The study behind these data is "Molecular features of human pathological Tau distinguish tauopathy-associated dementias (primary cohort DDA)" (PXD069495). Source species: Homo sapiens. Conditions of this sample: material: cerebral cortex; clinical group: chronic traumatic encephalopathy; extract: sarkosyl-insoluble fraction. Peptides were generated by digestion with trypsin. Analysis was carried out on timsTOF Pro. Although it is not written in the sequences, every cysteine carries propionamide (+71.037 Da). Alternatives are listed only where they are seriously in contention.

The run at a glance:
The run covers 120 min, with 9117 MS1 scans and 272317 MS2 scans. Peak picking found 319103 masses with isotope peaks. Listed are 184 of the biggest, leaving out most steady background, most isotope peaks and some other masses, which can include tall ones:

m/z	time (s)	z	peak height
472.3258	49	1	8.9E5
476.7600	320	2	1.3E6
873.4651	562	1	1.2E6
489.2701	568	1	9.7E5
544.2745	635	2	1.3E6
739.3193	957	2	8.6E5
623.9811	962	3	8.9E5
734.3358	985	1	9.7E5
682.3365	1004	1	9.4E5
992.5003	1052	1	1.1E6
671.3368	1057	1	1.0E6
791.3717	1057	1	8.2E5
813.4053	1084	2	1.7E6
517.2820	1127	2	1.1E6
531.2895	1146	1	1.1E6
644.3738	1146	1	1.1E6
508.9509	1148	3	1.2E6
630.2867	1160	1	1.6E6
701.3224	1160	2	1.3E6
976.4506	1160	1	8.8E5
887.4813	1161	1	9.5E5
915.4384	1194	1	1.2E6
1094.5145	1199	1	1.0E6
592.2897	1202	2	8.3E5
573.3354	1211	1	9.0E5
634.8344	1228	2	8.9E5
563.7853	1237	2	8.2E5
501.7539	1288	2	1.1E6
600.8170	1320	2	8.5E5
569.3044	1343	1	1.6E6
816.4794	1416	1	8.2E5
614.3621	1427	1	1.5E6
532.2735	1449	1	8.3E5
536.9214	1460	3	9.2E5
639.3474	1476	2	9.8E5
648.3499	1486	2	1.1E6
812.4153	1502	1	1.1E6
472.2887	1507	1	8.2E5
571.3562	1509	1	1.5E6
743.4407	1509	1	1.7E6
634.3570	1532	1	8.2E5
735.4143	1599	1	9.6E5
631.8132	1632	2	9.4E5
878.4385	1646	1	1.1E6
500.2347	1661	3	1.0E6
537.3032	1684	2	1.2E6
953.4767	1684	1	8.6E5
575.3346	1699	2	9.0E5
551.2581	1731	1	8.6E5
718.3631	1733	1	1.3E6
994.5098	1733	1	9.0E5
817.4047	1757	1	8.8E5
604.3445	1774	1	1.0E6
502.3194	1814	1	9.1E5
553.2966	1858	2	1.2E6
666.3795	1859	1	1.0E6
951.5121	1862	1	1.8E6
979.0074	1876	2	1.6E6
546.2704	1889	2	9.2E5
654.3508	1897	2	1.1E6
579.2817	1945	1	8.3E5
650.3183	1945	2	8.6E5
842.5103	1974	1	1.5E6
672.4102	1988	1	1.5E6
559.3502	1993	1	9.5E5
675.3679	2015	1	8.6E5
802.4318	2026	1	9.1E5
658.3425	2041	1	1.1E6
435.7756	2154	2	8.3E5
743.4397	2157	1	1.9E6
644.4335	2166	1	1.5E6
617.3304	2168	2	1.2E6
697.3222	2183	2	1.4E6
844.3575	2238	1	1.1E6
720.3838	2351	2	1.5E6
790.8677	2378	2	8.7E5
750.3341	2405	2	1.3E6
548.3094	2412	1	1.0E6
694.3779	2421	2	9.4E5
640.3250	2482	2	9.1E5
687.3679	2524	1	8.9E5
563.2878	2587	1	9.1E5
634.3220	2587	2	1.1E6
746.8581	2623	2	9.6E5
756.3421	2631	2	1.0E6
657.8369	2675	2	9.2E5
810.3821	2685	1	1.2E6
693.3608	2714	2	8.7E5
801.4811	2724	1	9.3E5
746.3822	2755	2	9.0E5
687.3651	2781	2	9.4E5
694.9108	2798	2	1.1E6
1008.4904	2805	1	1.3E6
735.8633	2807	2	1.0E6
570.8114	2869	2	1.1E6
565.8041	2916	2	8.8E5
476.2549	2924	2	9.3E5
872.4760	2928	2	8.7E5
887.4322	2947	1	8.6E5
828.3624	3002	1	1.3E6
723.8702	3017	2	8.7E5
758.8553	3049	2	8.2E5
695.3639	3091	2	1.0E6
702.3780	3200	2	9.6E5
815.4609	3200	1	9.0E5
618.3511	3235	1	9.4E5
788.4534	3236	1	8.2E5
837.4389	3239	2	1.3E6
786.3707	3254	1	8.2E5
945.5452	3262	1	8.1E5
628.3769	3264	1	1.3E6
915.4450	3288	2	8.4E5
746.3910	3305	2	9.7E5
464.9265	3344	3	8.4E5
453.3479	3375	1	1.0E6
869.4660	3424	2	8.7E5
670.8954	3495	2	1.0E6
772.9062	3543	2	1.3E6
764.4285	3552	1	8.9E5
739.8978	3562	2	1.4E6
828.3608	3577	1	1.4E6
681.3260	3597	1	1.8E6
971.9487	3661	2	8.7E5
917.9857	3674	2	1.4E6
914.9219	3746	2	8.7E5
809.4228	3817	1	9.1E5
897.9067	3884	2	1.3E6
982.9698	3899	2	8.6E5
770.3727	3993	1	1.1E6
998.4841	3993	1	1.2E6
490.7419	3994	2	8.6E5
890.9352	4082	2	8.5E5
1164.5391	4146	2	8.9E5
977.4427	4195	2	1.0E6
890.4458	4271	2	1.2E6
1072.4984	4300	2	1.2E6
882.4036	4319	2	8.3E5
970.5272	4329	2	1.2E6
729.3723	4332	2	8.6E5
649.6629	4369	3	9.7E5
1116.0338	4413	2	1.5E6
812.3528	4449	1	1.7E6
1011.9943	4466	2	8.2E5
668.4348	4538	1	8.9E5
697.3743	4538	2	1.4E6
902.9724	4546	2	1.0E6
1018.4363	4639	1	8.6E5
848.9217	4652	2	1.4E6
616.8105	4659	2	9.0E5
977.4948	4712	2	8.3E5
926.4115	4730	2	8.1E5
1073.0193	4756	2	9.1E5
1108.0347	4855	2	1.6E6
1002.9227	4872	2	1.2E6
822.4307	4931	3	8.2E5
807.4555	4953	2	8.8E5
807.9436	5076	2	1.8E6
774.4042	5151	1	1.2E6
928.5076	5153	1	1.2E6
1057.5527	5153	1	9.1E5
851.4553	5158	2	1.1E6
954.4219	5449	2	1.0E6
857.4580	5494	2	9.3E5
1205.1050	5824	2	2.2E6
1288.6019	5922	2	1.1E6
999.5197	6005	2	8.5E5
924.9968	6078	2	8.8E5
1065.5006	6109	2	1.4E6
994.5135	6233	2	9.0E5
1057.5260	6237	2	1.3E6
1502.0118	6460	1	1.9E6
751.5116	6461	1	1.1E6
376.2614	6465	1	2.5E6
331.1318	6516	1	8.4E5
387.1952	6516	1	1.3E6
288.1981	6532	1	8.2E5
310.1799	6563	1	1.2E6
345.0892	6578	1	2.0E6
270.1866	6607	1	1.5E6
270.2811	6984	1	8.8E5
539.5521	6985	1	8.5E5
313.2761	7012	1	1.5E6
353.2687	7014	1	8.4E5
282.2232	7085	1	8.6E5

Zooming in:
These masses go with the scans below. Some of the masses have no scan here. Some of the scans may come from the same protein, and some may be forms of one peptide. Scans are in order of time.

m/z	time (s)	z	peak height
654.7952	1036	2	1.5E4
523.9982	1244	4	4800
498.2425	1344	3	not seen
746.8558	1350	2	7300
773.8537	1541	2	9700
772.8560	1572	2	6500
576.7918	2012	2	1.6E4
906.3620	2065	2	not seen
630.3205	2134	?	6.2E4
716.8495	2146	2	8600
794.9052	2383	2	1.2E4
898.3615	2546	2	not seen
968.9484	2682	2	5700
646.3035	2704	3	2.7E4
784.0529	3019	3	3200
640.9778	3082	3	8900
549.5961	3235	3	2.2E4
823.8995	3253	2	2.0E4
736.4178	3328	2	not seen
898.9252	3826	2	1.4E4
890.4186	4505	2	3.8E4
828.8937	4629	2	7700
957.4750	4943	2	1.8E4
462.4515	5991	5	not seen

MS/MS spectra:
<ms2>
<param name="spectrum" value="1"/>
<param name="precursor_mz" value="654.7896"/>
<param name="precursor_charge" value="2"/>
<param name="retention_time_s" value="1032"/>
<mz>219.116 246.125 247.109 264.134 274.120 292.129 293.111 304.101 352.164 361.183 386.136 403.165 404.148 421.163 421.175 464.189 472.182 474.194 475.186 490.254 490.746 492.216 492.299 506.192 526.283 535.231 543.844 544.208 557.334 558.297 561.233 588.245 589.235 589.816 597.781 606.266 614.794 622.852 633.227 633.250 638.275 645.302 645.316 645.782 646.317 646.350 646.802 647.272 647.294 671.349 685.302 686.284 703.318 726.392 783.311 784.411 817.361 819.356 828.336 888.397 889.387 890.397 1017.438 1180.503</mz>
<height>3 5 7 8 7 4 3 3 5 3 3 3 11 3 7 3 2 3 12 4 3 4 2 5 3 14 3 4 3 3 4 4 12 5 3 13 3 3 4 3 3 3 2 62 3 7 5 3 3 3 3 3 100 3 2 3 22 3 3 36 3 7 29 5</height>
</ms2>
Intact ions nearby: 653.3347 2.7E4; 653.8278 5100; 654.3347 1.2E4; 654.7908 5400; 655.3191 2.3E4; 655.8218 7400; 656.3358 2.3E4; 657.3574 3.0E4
Marked peaks:
361.183  y3
535.231  y4
606.266  y5
352.164  y6(2+)
817.361  y7
888.397  y8
1017.438  y9
1180.503  y10
292.129  b2
421.175  b3
492.216  b4
274.120  b2-H2O
403.165  b3-H2O
404.148  b3-NH3
474.194  b4-H2O
475.186  b4-NH3
588.245  b5-H2O
685.302  b6-H2O
686.284  b6-NH3
264.134  a2
645.782  p-H2O(2+)
293.111  internal-YE
472.182  internal-PACE
Peptide: QYEANPACEGR
Chance of being right: 0.99
Alternatives: n/a

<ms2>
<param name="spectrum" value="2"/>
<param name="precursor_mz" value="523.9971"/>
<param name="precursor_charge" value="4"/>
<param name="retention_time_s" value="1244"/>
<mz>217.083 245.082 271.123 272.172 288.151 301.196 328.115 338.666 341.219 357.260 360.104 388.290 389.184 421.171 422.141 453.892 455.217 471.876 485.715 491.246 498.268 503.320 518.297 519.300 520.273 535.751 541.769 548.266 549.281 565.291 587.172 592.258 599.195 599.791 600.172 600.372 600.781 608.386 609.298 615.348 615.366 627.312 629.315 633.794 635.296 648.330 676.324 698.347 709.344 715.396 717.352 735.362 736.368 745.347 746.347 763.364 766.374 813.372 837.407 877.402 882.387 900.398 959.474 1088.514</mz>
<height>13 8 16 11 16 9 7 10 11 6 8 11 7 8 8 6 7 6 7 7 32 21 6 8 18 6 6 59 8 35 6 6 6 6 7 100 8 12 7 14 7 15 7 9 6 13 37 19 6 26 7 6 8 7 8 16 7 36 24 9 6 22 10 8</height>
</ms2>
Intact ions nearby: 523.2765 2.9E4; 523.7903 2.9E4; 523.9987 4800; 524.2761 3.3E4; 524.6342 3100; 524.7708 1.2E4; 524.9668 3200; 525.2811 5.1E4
Marked peaks:
388.290  y3
503.320  y4
600.372  y5
715.396  y6
959.474  y8
1088.514  y9
288.151  b2
548.266  b4
676.324  b5
338.666  b5(2+)
763.364  b6
877.402  b7
535.751  y9-H2O(2+)
599.791  y10-H2O(2+)
271.123  b2-NH3
745.347  b6-H2O
520.273  a4
648.330  a5
735.362  a6
328.115  internal-DPD
360.104  internal-DED
389.184  internal-PYQ
Peptide: MRPYQSNQEDEDPDIKK
Chance of being right: 0.99
Alternatives: n/a

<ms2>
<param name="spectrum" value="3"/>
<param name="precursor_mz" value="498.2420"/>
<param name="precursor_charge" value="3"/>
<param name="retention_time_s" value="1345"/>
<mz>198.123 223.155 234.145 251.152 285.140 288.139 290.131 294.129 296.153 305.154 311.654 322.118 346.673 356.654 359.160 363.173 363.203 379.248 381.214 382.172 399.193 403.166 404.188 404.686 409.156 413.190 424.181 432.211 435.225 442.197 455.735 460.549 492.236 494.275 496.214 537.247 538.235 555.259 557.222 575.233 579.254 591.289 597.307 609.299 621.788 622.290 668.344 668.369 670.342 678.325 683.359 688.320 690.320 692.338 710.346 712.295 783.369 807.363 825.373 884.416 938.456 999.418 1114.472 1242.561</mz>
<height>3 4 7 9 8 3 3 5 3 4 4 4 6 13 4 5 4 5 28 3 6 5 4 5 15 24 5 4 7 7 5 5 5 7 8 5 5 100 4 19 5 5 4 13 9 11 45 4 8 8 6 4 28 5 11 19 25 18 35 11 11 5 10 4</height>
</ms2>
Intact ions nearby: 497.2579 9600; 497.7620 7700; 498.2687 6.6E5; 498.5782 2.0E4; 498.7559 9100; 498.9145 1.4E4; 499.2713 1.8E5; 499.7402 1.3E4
Marked peaks:
234.145  y2
381.214  y3
555.259  y4
668.344  y5
783.369  y6
884.416  y7
1114.472  y9
1242.561  y10
621.788  y10(2+)
690.320  y11(2+)
460.549  y11(3+)
251.152  b2
379.248  b3
494.275  b4
609.299  b5
305.154  b5(2+)
710.346  b6
825.373  b7
413.190  b7(2+)
938.456  b8
363.203  y3-H2O
537.247  y4-H2O
538.235  y4-NH3
591.289  b5-H2O
692.338  b6-H2O
346.673  b6-H2O(2+)
807.363  b7-H2O
404.188  b7-H2O(2+)
223.155  a2
492.236  p-H2O(3+)
288.139  internal-IC
403.166  internal-DIC
409.156  internal-CFS
496.214  internal-HKDD
622.290  y10(2+)+i
Peptide: LHKDDTDICFSK
Chance of being right: 0.99
Alternatives: n/a

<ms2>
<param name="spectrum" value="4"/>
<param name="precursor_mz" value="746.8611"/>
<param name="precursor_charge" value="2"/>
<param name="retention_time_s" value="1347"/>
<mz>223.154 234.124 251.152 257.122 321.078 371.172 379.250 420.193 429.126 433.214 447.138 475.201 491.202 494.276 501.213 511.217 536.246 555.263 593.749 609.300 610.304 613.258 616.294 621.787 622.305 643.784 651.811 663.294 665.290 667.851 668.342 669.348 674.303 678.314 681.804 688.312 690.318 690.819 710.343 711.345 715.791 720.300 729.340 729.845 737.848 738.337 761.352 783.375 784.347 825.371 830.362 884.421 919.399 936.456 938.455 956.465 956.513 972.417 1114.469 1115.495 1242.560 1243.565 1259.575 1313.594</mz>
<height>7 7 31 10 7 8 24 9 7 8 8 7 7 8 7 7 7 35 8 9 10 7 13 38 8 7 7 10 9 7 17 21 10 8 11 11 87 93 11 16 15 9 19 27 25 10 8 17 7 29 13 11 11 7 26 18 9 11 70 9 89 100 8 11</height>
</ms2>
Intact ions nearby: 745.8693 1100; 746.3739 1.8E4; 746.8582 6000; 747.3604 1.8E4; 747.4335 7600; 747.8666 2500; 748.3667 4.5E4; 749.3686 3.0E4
Same neutral mass as scan 3, at another charge and at about the same time. Recurring here: that scan's y4, y5, y6, y7, y9, y10, y10(2+) and y11(2+).
Marked peaks:
555.263  y4
668.342  y5
783.375  y6
884.421  y7
1114.469  y9
1242.560  y10
621.787  y10(2+)
690.318  y11(2+)
251.152  b2
379.250  b3
494.276  b4
609.300  b5
710.343  b6
825.371  b7
938.455  b8
1259.575  b10
681.804  y11-NH3(2+)
665.290  b11-NH3(2+)
223.154  a2
737.848  p-H2O(2+)
738.337  p-NH3(2+)
447.138  internal-DDTD
690.819  y11(2+)+i
1243.565  y10+i
Peptide: LHKDDTDICFSK
Chance of being right: 0.99
Alternatives: n/a

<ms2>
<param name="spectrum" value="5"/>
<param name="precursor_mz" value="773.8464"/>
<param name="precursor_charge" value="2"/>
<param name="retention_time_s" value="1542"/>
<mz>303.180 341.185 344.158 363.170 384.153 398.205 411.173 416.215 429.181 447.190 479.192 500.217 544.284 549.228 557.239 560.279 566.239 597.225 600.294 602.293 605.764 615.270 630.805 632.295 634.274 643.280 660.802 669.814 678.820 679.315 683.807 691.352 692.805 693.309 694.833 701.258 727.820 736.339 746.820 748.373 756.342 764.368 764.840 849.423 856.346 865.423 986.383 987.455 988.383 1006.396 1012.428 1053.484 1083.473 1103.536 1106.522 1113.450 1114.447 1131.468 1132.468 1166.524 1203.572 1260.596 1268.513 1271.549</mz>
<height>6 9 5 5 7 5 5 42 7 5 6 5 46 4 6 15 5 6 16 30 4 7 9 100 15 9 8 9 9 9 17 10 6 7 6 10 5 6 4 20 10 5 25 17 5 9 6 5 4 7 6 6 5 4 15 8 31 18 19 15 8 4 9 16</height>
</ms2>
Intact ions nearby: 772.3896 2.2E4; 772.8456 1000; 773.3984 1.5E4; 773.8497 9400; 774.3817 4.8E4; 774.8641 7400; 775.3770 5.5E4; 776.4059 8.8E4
Marked peaks:
416.215  y5
1012.428  y10
1083.473  y11
1271.549  y13
363.170  b3
1131.468  b10
566.239  b10(2+)
643.280  b12(2+)
692.805  b13(2+)
736.339  b14(2+)
398.205  y5-H2O
1166.524  y12-H2O
447.190  b4-NH3
856.346  b8-H2O
429.181  b8-NH3(2+)
986.383  b9-NH3
1113.450  b10-H2O
1114.447  b10-NH3
557.239  b10-H2O(2+)
605.764  b11-H2O(2+)
1268.513  b12-NH3
634.274  b12-H2O(2+)
683.807  b13-H2O(2+)
727.820  b14-NH3(2+)
764.840  p-H2O(2+)
341.185  internal-PGVS
693.309  b13(2+)+i
1132.468  b10+i
Peptide: QFSTASDHEQPGVSG
Chance of being right: 0.99
Alternatives: n/a

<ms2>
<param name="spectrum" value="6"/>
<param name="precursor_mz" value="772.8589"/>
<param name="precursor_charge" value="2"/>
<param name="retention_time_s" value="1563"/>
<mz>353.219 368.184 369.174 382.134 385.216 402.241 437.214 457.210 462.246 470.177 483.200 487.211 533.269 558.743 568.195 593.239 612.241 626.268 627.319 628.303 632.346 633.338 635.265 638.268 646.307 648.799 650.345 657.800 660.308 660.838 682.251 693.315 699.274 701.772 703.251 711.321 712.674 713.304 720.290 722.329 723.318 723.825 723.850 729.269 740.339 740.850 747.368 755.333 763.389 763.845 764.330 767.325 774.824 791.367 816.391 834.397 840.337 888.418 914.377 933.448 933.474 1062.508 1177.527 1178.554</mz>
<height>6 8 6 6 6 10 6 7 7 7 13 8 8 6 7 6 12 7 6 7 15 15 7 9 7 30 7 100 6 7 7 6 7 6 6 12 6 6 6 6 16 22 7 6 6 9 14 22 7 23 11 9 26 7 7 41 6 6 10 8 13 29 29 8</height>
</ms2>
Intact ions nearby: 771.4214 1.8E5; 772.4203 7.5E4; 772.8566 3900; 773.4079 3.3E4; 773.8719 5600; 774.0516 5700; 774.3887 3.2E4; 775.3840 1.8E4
Marked peaks:
402.241  y3
632.346  y5
747.368  y6
834.397  y7
933.474  y8
1062.508  y9
1177.527  y10
657.800  y11(2+)
723.318  y12(2+)
483.200  b4
612.241  b5
711.321  b6
385.216  y3-NH3
816.391  y7-H2O
648.799  y11-H2O(2+)
693.315  b6-H2O
763.845  p-H2O(2+)
764.330  p-NH3(2+)
382.134  internal-HDE
723.825  y12(2+)+i
Peptide: VMHDEVSDTENIR
Chance of being right: 0.99
Alternatives: n/a

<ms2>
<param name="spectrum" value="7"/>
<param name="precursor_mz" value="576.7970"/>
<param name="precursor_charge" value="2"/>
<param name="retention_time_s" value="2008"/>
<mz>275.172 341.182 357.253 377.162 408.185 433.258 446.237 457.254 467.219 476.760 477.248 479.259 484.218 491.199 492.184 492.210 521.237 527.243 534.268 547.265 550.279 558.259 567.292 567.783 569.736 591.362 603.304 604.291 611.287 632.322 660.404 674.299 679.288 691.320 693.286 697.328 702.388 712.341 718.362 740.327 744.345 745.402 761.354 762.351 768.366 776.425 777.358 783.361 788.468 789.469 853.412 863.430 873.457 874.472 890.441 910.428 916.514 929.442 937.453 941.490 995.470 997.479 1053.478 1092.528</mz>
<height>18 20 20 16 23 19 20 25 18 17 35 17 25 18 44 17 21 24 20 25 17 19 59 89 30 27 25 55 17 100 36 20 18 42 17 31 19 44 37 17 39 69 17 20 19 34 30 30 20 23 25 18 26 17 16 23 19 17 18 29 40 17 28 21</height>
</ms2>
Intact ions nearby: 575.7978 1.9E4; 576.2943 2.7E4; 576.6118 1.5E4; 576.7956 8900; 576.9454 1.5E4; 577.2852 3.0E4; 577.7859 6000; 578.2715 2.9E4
Marked peaks:
776.425  y7
457.254  y8(2+)
377.162  b3
491.199  b4
604.291  b5
691.320  b6
762.351  b7
674.299  b6-NH3
744.345  b7-H2O
567.783  p-H2O(2+)
Peptide: [Gln->pyro-Glu]-QQHNLSAFPK
Chance of being right: 0.98
Alternatives: n/a

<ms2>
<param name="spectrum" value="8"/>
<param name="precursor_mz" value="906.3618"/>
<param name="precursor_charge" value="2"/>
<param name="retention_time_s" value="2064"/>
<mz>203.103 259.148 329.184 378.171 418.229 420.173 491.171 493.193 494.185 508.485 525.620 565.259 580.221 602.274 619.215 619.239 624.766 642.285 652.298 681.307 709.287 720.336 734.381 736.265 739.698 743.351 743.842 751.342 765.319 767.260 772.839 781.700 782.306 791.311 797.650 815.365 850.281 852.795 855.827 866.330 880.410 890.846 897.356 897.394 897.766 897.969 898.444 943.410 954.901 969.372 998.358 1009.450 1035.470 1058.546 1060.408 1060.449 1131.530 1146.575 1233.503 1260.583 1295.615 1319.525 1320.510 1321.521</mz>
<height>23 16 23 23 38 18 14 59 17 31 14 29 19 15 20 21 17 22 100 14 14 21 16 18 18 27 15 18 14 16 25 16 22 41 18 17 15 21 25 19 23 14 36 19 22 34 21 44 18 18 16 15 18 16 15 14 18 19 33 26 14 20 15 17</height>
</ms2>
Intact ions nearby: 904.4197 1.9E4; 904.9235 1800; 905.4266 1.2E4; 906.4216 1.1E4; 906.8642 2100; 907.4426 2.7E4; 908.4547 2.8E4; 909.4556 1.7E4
Marked peaks:
418.229  y4
565.259  y5
652.298  y6
815.365  y7
943.410  y8
1319.525  y11
791.311  y13(2+)
855.827  y14(2+)
378.171  b3
493.193  b4
580.221  b5
329.184  y3-H2O
782.306  y13-H2O(2+)
736.265  b6-H2O
203.103  a2
897.356  p-H2O(2+)
494.185  internal-DQYS
Peptide: TEFDSCDQYSM[Oxidation]AAEK
Chance of being right: 0.99
Alternatives: n/a

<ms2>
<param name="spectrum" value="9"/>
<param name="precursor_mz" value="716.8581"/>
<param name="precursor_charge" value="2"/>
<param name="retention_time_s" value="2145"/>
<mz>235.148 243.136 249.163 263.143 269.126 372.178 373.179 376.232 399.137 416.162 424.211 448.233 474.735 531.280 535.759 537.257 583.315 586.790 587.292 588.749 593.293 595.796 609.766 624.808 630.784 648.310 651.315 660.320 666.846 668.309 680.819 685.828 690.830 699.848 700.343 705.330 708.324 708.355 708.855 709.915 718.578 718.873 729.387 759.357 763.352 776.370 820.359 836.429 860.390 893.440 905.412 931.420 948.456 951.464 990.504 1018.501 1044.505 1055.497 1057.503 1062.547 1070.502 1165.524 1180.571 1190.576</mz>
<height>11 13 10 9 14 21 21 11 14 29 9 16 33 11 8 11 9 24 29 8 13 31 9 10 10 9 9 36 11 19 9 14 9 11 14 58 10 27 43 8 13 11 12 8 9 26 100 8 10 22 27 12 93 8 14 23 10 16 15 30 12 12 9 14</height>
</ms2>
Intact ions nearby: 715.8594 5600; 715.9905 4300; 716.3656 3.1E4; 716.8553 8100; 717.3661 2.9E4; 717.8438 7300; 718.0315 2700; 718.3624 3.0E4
Marked peaks:
448.233  y3
648.310  y5
705.330  y6
820.359  y7
948.456  y8
474.735  y8(2+)
531.280  y9(2+)
1190.576  y10
595.796  y10(2+)
660.320  y11(2+)
243.136  b2
372.178  b3
931.420  y8-NH3
1044.505  y9-NH3
586.790  y10-H2O(2+)
587.292  y10-NH3(2+)
651.315  y11-H2O(2+)
708.355  p-NH3(2+)
708.855  p-NH3(2+)+i
Peptide: LEELKDGAEWSR
Chance of being right: 0.99
Alternatives: n/a

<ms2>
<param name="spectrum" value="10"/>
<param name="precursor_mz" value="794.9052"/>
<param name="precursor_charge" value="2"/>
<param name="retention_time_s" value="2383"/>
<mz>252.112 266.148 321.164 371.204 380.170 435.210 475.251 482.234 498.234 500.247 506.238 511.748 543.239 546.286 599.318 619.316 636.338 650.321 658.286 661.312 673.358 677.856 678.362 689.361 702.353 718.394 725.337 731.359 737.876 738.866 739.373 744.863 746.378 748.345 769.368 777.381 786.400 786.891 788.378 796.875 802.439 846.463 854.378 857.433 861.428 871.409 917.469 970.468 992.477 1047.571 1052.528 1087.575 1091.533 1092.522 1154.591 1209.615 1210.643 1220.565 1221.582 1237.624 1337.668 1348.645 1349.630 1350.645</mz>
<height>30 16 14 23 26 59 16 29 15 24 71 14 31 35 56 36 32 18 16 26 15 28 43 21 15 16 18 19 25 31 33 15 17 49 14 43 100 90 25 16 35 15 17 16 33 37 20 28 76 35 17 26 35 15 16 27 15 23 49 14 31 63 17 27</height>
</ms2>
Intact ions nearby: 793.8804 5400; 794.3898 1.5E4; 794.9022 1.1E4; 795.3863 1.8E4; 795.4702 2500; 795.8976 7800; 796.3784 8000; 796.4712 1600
Marked peaks:
321.164  y2
435.210  y3
506.238  y4
619.316  y5
718.394  y6
846.463  y7
1209.615  y10
1337.668  y11
737.876  y12(2+)
252.112  b2
380.170  b3
543.239  b4
871.409  b7
970.468  b8
1154.591  b10
725.337  b6-H2O
854.378  b7-NH3
786.400  p-NH3(2+)
Peptide: NHQYSLQVLANCK
Chance of being right: 0.99
Alternatives: n/a
Another precursor seems to contribute: NKQEVMISDLEER [z=2] - b3 371.204, b4 500.247, y4 546.286, b5 599.318, y5 661.312, y6 748.345, y7 861.428, y8 992.477, y11 1348.645

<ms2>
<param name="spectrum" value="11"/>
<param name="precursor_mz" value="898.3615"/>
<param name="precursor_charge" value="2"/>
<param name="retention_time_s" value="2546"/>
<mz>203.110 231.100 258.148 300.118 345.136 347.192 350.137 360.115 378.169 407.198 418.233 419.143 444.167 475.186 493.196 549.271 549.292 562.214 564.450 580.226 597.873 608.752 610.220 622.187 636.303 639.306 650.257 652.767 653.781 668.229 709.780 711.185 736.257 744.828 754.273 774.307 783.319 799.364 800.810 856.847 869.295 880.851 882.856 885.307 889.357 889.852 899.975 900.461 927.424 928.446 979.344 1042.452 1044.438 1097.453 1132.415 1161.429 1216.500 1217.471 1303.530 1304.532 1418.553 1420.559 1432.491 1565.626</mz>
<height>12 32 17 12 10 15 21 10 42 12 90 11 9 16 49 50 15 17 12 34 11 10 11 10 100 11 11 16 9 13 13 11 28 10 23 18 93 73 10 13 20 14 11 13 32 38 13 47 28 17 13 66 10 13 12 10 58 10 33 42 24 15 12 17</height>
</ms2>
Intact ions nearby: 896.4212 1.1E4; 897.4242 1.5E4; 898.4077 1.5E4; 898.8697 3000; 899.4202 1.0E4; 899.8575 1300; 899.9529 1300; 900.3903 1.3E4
Against scan 8, the neutral mass is about 16.00 Da lighter. The peaks in common include that scan's b3, b4, b5 and y4. Moved by the same mass: scan 8's y5 to 549.271, y6 to 636.303, y7 to 799.364, y8 to 927.424, y11 to 1303.530.
Marked peaks:
347.192  y3
418.233  y4
549.271  y5
636.303  y6
799.364  y7
927.424  y8
1042.452  y9
1216.500  y10
608.752  y10(2+)
1303.530  y11
1418.553  y12
709.780  y12(2+)
1565.626  y13
783.319  y13(2+)
231.100  b2
378.169  b3
493.196  b4
580.226  b5
754.273  b6
869.295  b7
258.148  y2-H2O
774.307  y13-H2O(2+)
475.186  b4-H2O
562.214  b5-H2O
736.257  b6-H2O
979.344  b8-H2O
1432.491  b12-NH3
889.357  p-H2O(2+)
889.852  p-NH3(2+)
350.137  internal-FDS
1304.532  y11+i
Peptide: TEFDSCDQYSMAAEK
Chance of being right: 0.99
Alternatives: n/a

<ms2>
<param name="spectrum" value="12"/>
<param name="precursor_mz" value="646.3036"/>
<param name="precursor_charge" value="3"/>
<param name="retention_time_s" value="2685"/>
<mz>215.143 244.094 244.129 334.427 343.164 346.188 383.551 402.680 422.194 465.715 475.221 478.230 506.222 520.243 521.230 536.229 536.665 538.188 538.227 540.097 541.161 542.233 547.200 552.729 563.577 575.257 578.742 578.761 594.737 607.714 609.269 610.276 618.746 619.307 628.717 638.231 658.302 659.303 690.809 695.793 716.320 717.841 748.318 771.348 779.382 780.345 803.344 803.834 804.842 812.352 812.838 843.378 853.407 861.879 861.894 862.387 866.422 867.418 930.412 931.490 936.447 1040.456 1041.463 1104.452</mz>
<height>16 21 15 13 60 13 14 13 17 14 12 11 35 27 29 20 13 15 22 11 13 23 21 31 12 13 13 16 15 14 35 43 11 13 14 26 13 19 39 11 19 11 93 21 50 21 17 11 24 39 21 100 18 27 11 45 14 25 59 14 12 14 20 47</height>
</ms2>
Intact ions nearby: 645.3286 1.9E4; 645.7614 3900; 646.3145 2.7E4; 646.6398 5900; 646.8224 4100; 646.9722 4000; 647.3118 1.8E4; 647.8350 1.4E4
Marked peaks:
538.227  y4
609.269  y5
843.378  y7
422.194  y7(2+)
930.412  y8
465.715  y8(2+)
1104.452  y9
552.729  y9(2+)
690.809  y11(2+)
748.318  y12(2+)
812.352  y13(2+)
861.879  y14(2+)
215.143  b2
779.382  y7-CH4SO
1040.456  y9-CH4SO
716.320  y12-CH4SO(2+)
803.344  y13-H2O(2+)
803.834  y13-NH3(2+)
343.164  internal-VQD
506.222  internal-VQDY
520.243  internal-QDYI
862.387  y14(2+)+i
Peptide: TIVQDYICSPHAESM[Oxidation]R
Chance of being right: 0.99
Alternatives: n/a

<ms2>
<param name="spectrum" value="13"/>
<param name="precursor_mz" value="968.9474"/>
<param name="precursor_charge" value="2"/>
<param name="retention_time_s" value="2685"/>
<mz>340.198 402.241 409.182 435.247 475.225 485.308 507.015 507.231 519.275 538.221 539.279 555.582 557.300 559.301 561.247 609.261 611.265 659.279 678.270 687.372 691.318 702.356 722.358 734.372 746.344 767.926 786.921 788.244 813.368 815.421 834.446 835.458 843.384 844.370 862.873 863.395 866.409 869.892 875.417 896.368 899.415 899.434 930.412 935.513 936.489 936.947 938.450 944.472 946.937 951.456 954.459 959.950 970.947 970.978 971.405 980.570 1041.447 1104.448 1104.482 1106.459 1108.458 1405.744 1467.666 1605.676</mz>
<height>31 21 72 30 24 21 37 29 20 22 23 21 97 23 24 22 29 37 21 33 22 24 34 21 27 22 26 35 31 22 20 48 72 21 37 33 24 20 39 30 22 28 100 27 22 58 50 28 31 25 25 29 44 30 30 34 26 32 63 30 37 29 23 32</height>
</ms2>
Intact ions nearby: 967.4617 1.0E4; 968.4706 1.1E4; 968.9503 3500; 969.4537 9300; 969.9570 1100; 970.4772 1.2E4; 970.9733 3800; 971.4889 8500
The same neutral mass as scan 12, in a different charge state and at about the same time. The peaks in common include scan 12's y4, y5, y7, y8 and y9.
Marked peaks:
409.182  y3
538.221  y4
609.261  y5
843.384  y7
930.412  y8
1104.448  y9
557.300  b5
866.409  y8-CH4SO
1605.676  y13-H2O
539.279  b5-H2O
702.356  b6-H2O
815.421  b7-H2O
691.318  b12-H2O(2+)
936.947  p-CH4SO(2+)
959.950  p-H2O(2+)
Peptide: TIVQDYICSPHAESM[Oxidation]R
Chance of being right: 0.90
Alternatives: n/a

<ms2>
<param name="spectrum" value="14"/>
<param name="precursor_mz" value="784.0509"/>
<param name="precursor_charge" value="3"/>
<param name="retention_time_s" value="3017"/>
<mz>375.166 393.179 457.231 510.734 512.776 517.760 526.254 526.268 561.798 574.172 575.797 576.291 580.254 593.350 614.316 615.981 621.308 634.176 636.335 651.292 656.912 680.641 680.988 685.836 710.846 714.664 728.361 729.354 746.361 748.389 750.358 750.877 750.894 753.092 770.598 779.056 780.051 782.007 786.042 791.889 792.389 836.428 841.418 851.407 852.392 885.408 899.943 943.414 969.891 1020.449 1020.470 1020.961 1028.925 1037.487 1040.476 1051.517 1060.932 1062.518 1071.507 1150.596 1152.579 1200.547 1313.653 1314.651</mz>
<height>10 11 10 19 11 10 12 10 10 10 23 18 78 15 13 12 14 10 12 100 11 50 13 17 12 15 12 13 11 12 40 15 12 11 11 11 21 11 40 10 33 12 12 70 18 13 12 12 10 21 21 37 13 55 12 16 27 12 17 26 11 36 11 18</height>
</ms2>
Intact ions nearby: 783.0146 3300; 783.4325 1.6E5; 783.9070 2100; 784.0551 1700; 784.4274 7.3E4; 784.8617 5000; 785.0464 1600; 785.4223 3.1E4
Marked peaks:
580.254  y5
651.292  y6
750.358  y7
851.407  y8
1037.487  y9
1200.547  y10
593.350  b5
836.428  b7
1051.517  b9
526.268  b9(2+)
1150.596  b10
575.797  b10(2+)
1313.653  b11
1020.449  y9-NH3
510.734  y9-NH3(2+)
791.889  b13-H2O(2+)
792.389  b13-NH3(2+)
841.418  b14-H2O(2+)
1314.651  b11+i
Peptide: ILHQTQDSQVYWTVACGSSR
Chance of being right: 0.90
Alternatives: n/a

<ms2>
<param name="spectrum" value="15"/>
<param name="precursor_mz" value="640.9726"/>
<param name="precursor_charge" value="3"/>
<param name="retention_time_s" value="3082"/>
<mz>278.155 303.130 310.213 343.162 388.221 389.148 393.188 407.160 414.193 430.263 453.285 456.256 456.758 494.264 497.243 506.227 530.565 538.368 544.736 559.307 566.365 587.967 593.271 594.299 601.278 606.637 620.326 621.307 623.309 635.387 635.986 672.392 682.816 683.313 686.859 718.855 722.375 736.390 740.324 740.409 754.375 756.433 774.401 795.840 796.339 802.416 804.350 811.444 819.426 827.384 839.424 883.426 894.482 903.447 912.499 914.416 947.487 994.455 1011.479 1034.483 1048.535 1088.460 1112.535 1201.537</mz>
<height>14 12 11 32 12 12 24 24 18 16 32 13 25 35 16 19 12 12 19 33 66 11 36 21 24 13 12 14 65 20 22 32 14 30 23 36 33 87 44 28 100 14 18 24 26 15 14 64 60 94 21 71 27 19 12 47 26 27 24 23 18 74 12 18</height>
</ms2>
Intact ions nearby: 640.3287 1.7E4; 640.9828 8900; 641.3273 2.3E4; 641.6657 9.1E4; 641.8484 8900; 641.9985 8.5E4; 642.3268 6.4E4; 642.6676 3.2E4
Relative to scan 13, this peptide measures about 15.98 Da lighter. Moved by the same mass: that scan's y3 to 393.188, y5 to 593.271, y7 to 827.384, y8 to 914.416, y9 to 1088.460.
Marked peaks:
393.188  y3
593.271  y5
827.384  y7
414.193  y7(2+)
914.416  y8
1088.460  y9
544.736  y9(2+)
1201.537  y10
601.278  y10(2+)
682.816  y11(2+)
740.324  y12(2+)
804.350  y13(2+)
795.840  y13-NH3(2+)
343.162  internal-VQD
506.227  internal-VQDY
796.339  y13-NH3(2+)+i
Peptide: TIVQDYICSPHAESMR
Chance of being right: 0.99
Alternatives: n/a
Another precursor seems to contribute: AGKPVICATQM[Oxidation]LESM[Oxidation]IK [z=3] - b5 453.285, y4 494.264, b6 566.365, y5 623.309, y6 736.390, b7 740.409, y7 883.426, b9 912.499, y8 1011.479, y9 1112.535

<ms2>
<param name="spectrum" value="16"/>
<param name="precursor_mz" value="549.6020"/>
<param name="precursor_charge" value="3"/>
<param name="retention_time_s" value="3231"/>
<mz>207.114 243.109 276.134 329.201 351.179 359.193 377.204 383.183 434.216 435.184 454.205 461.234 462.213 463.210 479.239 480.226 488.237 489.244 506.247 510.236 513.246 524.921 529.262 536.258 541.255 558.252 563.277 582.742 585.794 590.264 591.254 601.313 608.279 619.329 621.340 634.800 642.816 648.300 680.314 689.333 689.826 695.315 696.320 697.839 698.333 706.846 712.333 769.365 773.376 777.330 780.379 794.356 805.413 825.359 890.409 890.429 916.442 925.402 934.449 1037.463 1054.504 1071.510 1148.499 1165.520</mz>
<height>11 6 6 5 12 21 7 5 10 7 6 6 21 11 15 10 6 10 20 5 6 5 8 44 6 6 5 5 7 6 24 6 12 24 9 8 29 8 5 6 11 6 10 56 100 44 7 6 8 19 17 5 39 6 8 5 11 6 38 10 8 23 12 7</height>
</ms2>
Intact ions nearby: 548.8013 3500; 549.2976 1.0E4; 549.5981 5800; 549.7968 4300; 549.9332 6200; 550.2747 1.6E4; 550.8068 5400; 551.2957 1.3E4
Marked peaks:
377.204  y3
506.247  y4
619.329  y5
805.413  y6
934.449  y7
1071.510  y8
536.258  y8(2+)
585.794  y9(2+)
642.816  y10(2+)
706.846  y11(2+)
780.379  y12(2+)
359.193  y3-H2O
488.237  y4-H2O
601.313  y5-H2O
916.442  y7-H2O
697.839  y11-H2O(2+)
698.333  y11-NH3(2+)
696.320  b6-NH3
825.359  b7-NH3
207.114  a2
243.109  internal-QN
276.134  internal-FQ
351.179  internal-NVH
479.239  internal-QNVH
489.244  internal-FQNV
Peptide: SFQNVHEWLEETK
Chance of being right: 0.99
Alternatives: n/a

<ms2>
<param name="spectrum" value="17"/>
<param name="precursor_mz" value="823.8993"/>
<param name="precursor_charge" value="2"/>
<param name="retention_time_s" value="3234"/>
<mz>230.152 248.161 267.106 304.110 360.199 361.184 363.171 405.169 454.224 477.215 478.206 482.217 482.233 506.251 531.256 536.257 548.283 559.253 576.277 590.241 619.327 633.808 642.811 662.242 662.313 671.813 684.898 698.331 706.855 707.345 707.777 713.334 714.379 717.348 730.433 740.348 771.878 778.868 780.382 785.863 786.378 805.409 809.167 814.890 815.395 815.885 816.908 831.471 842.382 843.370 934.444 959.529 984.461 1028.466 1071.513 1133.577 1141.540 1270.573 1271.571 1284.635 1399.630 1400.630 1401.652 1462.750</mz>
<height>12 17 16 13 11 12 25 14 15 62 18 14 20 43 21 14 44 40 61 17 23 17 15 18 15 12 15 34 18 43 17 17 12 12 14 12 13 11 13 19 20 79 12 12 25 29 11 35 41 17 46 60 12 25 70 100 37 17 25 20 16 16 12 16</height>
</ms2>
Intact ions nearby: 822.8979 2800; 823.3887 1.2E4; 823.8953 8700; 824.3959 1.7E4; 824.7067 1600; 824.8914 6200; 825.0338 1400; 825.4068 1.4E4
The same neutral mass as scan 16, in a different charge state and at about the same time. Shared peaks include scan 16's y5, y6, y7, y8, y8(2+), y10(2+), y11(2+) and y12(2+).
Marked peaks:
248.161  y2
506.251  y4
619.327  y5
805.409  y6
934.444  y7
1071.513  y8
536.257  y8(2+)
1284.635  y10
642.811  y10(2+)
706.855  y11(2+)
780.382  y12(2+)
363.171  b3
477.215  b4
576.277  b5
713.334  b6
842.382  b7
1028.466  b8
1141.540  b9
1270.573  b10
1399.630  b11
230.152  y2-H2O
633.808  y10-H2O(2+)
698.331  y11-NH3(2+)
771.878  y12-NH3(2+)
559.253  b5-NH3
548.283  a5
814.890  p-H2O(2+)
815.395  p-NH3(2+)
1271.571  b10+i
1400.630  b11+i
Peptide: SFQNVHEWLEETK
Chance of being right: 0.99
Alternatives: n/a

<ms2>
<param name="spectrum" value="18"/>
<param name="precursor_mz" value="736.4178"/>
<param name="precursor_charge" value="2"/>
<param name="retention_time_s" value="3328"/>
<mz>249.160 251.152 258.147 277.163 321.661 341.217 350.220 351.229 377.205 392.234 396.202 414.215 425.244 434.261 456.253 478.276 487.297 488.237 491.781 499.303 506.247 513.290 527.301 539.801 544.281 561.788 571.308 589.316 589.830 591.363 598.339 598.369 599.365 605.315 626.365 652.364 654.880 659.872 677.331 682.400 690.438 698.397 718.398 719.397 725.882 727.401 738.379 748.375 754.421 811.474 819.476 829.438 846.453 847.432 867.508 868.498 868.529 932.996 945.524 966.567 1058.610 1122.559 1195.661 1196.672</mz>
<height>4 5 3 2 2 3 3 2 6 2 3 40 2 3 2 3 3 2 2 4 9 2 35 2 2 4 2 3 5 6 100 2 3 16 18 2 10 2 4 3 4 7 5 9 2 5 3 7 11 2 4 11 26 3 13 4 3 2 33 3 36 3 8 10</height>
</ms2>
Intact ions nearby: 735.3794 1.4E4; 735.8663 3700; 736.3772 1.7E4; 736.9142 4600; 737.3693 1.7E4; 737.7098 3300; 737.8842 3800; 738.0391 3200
Marked peaks:
377.205  y3
506.247  y4
605.315  y5
718.398  y6
846.453  y7
945.524  y8
1058.610  y9
1195.661  y10
598.339  y10(2+)
654.880  y11(2+)
414.215  b3
527.301  b4
626.365  b5
754.421  b6
867.508  b7
434.261  b7(2+)
966.567  b8
1196.672  b10
258.147  y2-H2O
488.237  y4-H2O
829.438  y7-NH3
396.202  b3-H2O
539.801  b9-NH3(2+)
589.830  b10-H2O(2+)
249.160  a2
499.303  a4
598.369  a5
727.401  p-H2O(2+)
251.152  internal-IH
341.217  internal-LVQ
350.220  internal-HLV
478.276  internal-HLVQ
Peptide: YIHLVQIVETEK
Chance of being right: 0.99
Alternatives: n/a

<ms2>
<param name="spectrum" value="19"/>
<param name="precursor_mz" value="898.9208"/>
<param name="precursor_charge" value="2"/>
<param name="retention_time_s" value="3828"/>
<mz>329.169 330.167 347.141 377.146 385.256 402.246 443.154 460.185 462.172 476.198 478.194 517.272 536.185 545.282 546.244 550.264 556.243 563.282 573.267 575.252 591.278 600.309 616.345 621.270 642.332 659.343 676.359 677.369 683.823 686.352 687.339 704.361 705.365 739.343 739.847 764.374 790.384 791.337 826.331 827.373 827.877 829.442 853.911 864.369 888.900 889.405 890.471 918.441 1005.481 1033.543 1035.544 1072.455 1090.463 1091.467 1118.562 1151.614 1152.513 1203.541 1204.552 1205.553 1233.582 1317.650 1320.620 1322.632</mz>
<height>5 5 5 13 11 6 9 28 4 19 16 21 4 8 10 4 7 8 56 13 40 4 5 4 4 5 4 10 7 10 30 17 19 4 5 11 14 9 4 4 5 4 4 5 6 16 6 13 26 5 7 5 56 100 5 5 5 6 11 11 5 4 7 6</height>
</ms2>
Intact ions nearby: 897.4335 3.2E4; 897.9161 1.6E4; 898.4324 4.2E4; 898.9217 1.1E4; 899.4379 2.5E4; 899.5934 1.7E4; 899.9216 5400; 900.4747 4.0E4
Marked peaks:
402.246  y3
517.272  y4
616.345  y5
790.384  y6
918.441  y7
1005.481  y8
1118.562  y9
1233.582  y10
1320.620  y11
827.373  y13(2+)
476.198  b4
791.337  b7
889.405  p-H2O(2+)
827.877  y13(2+)+i
Peptide: AAWM[Oxidation]SDISQCVDNIR selected as M+1
Chance of being right: 0.98
Alternatives: n/a

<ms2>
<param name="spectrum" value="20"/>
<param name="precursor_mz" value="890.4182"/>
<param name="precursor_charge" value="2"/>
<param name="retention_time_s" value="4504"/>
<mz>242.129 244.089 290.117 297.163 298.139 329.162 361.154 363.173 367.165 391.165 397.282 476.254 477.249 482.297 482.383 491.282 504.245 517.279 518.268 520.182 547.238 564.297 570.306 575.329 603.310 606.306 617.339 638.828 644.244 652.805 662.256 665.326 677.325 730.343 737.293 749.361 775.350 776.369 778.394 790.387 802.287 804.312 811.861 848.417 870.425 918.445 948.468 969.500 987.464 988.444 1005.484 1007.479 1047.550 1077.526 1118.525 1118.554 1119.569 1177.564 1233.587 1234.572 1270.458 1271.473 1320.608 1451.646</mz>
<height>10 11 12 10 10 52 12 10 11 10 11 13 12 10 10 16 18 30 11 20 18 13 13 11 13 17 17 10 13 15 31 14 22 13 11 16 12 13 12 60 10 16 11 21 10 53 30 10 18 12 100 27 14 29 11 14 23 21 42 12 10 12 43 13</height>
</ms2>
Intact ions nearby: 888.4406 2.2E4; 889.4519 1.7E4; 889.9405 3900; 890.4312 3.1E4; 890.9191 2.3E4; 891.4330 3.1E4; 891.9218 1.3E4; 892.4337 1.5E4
Marked peaks:
517.279  y4
790.387  y6
918.445  y7
1005.484  y8
1118.554  y9
1233.587  y10
1320.608  y11
1451.646  y12
329.162  b3
547.238  b5
662.256  b6
775.350  b7
987.464  y8-H2O
988.444  y8-NH3
644.244  b6-H2O
520.182  internal-WMSD
Peptide: AAWMSDISQCVDNIR
Chance of being right: 0.99
Alternatives: n/a
Another precursor seems to contribute: GADFLVTEVENGGSLGSK [z=2] - y5 491.282, b5 504.245, b6 603.310, y12 1177.564

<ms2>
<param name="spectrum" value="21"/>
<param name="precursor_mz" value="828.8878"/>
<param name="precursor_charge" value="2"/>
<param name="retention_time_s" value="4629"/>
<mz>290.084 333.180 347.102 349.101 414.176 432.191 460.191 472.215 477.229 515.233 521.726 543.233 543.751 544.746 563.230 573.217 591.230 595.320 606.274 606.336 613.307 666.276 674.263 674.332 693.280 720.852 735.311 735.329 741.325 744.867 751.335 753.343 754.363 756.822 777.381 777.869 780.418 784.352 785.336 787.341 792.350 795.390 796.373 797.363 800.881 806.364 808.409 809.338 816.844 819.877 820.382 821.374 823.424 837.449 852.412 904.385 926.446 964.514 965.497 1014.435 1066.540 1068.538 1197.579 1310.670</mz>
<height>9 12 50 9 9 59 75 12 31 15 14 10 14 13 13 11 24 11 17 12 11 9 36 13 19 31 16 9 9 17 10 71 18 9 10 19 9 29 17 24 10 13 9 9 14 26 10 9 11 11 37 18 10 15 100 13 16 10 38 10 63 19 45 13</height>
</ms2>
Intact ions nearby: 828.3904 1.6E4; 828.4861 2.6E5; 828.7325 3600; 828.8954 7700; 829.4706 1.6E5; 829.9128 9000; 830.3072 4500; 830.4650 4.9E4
Marked peaks:
477.229  y4
606.274  y5
753.343  y6
852.412  y7
965.497  y8
1066.540  y9
1197.579  y10
1310.670  y11
290.084  b2
347.102  b3
460.191  b4
591.230  b5
735.329  y6-H2O
573.217  b5-H2O
674.263  b6-H2O
787.341  b7-H2O
432.191  a4
563.230  a5
819.877  p-H2O(2+)
820.382  p-NH3(2+)
Peptide: CN[Deamidated]GLMTIVFEENSK
Chance of being right: 0.99
Alternatives: n/a

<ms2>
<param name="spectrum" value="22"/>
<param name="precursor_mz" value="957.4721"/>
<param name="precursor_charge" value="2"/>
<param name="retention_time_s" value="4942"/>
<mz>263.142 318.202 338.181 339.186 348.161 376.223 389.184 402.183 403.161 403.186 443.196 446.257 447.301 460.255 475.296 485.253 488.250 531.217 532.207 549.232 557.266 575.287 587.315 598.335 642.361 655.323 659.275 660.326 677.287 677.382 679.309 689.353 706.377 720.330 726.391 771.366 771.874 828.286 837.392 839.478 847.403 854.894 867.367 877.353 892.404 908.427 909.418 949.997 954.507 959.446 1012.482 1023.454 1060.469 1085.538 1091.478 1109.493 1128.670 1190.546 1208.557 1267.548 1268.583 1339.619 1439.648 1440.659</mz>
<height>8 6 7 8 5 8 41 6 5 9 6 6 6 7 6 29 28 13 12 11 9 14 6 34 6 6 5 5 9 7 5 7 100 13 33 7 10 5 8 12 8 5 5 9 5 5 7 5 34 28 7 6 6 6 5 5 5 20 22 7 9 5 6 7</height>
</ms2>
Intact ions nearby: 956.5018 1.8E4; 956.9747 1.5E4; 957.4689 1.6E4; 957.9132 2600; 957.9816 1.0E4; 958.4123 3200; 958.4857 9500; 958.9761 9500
Marked peaks:
867.367  y6
557.266  y8(2+)
1439.648  y12
720.330  y12(2+)
263.142  b2
376.223  b3
475.296  b4
1440.659  y12+i
Peptide: YVLVTAGPVFTEEM[Oxidation]WR
Chance of being right: 0.90
Alternatives: n/a

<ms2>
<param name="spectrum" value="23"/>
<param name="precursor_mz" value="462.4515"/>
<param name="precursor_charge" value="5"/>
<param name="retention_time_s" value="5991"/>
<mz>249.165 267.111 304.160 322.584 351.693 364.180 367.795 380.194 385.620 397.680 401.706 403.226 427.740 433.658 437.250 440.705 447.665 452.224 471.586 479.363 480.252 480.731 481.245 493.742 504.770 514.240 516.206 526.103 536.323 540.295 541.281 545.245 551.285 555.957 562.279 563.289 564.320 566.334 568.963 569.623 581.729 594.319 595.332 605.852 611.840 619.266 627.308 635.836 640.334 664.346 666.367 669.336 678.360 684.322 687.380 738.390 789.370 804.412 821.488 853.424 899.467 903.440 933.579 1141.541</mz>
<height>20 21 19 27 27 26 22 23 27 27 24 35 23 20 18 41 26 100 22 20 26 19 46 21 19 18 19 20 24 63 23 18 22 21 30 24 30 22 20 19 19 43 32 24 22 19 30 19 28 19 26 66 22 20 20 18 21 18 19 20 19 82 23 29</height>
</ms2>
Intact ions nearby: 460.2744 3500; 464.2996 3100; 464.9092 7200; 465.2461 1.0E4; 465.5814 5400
Marked peaks:
304.160  y2
403.226  y3
540.295  y4
669.336  y5
903.440  y7
452.224  y7(2+)
1141.541  y9
480.252  y12(3+)
568.963  y14(3+)
640.334  y16(3+)
789.370  y6-NH3
493.742  y8-H2O(2+)
562.279  y9-H2O(2+)
380.194  internal-LHE
Peptide: YIITLHELLAHTPHEHVER
Chance of being right: 0.65
Alternatives: YILTLHELLAHTPHEHVER (0.30)

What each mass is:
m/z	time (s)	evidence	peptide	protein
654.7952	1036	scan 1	QYEANPACEGR	RASGRF2
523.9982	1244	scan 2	MRPYQSNQEDEDPDIKK	RASGRF2
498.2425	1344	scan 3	LHKDDTDICFSK	RASGRF2
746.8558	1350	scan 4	LHKDDTDICFSK	RASGRF2
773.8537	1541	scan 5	QFSTASDHEQPGVSG	TBC1D9B
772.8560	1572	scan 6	VMHDEVSDTENIR	RASGRF2
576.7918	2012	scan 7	[Gln->pyro-Glu]-QQHNLSAFPK	ARFGEF3
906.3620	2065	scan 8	TEFDSCDQYSM[Oxidation]AAEK	ARFGEF3
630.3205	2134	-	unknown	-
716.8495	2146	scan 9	LEELKDGAEWSR	ARFGEF3
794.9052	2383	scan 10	NHQYSLQVLANCK	RASGRF2
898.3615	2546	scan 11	TEFDSCDQYSMAAEK	ARFGEF3
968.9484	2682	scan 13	TIVQDYICSPHAESM[Oxidation]R	RASGRF2
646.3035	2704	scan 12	TIVQDYICSPHAESM[Oxidation]R	RASGRF2
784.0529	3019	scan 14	ILHQTQDSQVYWTVACGSSR	TBC1D9B
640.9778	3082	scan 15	TIVQDYICSPHAESMR	RASGRF2
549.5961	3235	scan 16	SFQNVHEWLEETK	RAB39B
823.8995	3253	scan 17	SFQNVHEWLEETK	RAB39B
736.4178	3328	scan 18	YIHLVQIVETEK	RASGRF2
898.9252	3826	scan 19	AAWM[Oxidation]SDISQCVDNIR selected as M+1	RASGRF2
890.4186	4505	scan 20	AAWMSDISQCVDNIR	RASGRF2
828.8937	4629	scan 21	CN[Deamidated]GLMTIVFEENSK	RASGRF2
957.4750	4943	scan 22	YVLVTAGPVFTEEM[Oxidation]WR	ARFGEF3
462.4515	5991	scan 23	YIITLHELLAHTPHEHVER (I or L uncertain)	RASGRF2 (or a close relative)

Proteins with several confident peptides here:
- Scans 1, 2, 3, 4, 6, 10, 12, 13, 15, 18, 19, 20, 21 and 23: 10 peptides of Ras-specific guanine nucleotide-releasing factor 2 (RASGRF2, O14827). These scans cover residues 147-158, 192-208, 227-242, 342-354, 365-375, 391-409, 425-437, 577-605 and 618-629 of its 1237 residues. 1 of the peptides could also come from a close relative.
- Scans 5 and 14: 2 peptides of TBC1 domain family member 9B (TBC1D9B, Q66K14). These scans cover residues 61-80 and 1236-1250 of its 1250 residues.
- Scans 7, 8, 9, 11 and 22: 4 peptides of Brefeldin A-inhibited guanine nucleotide-exchange protein 3 (ARFGEF3, Q5TH69). These scans cover residues 458-469, 606-620, 1590-1605 and 2034-2043 of its 2177 residues.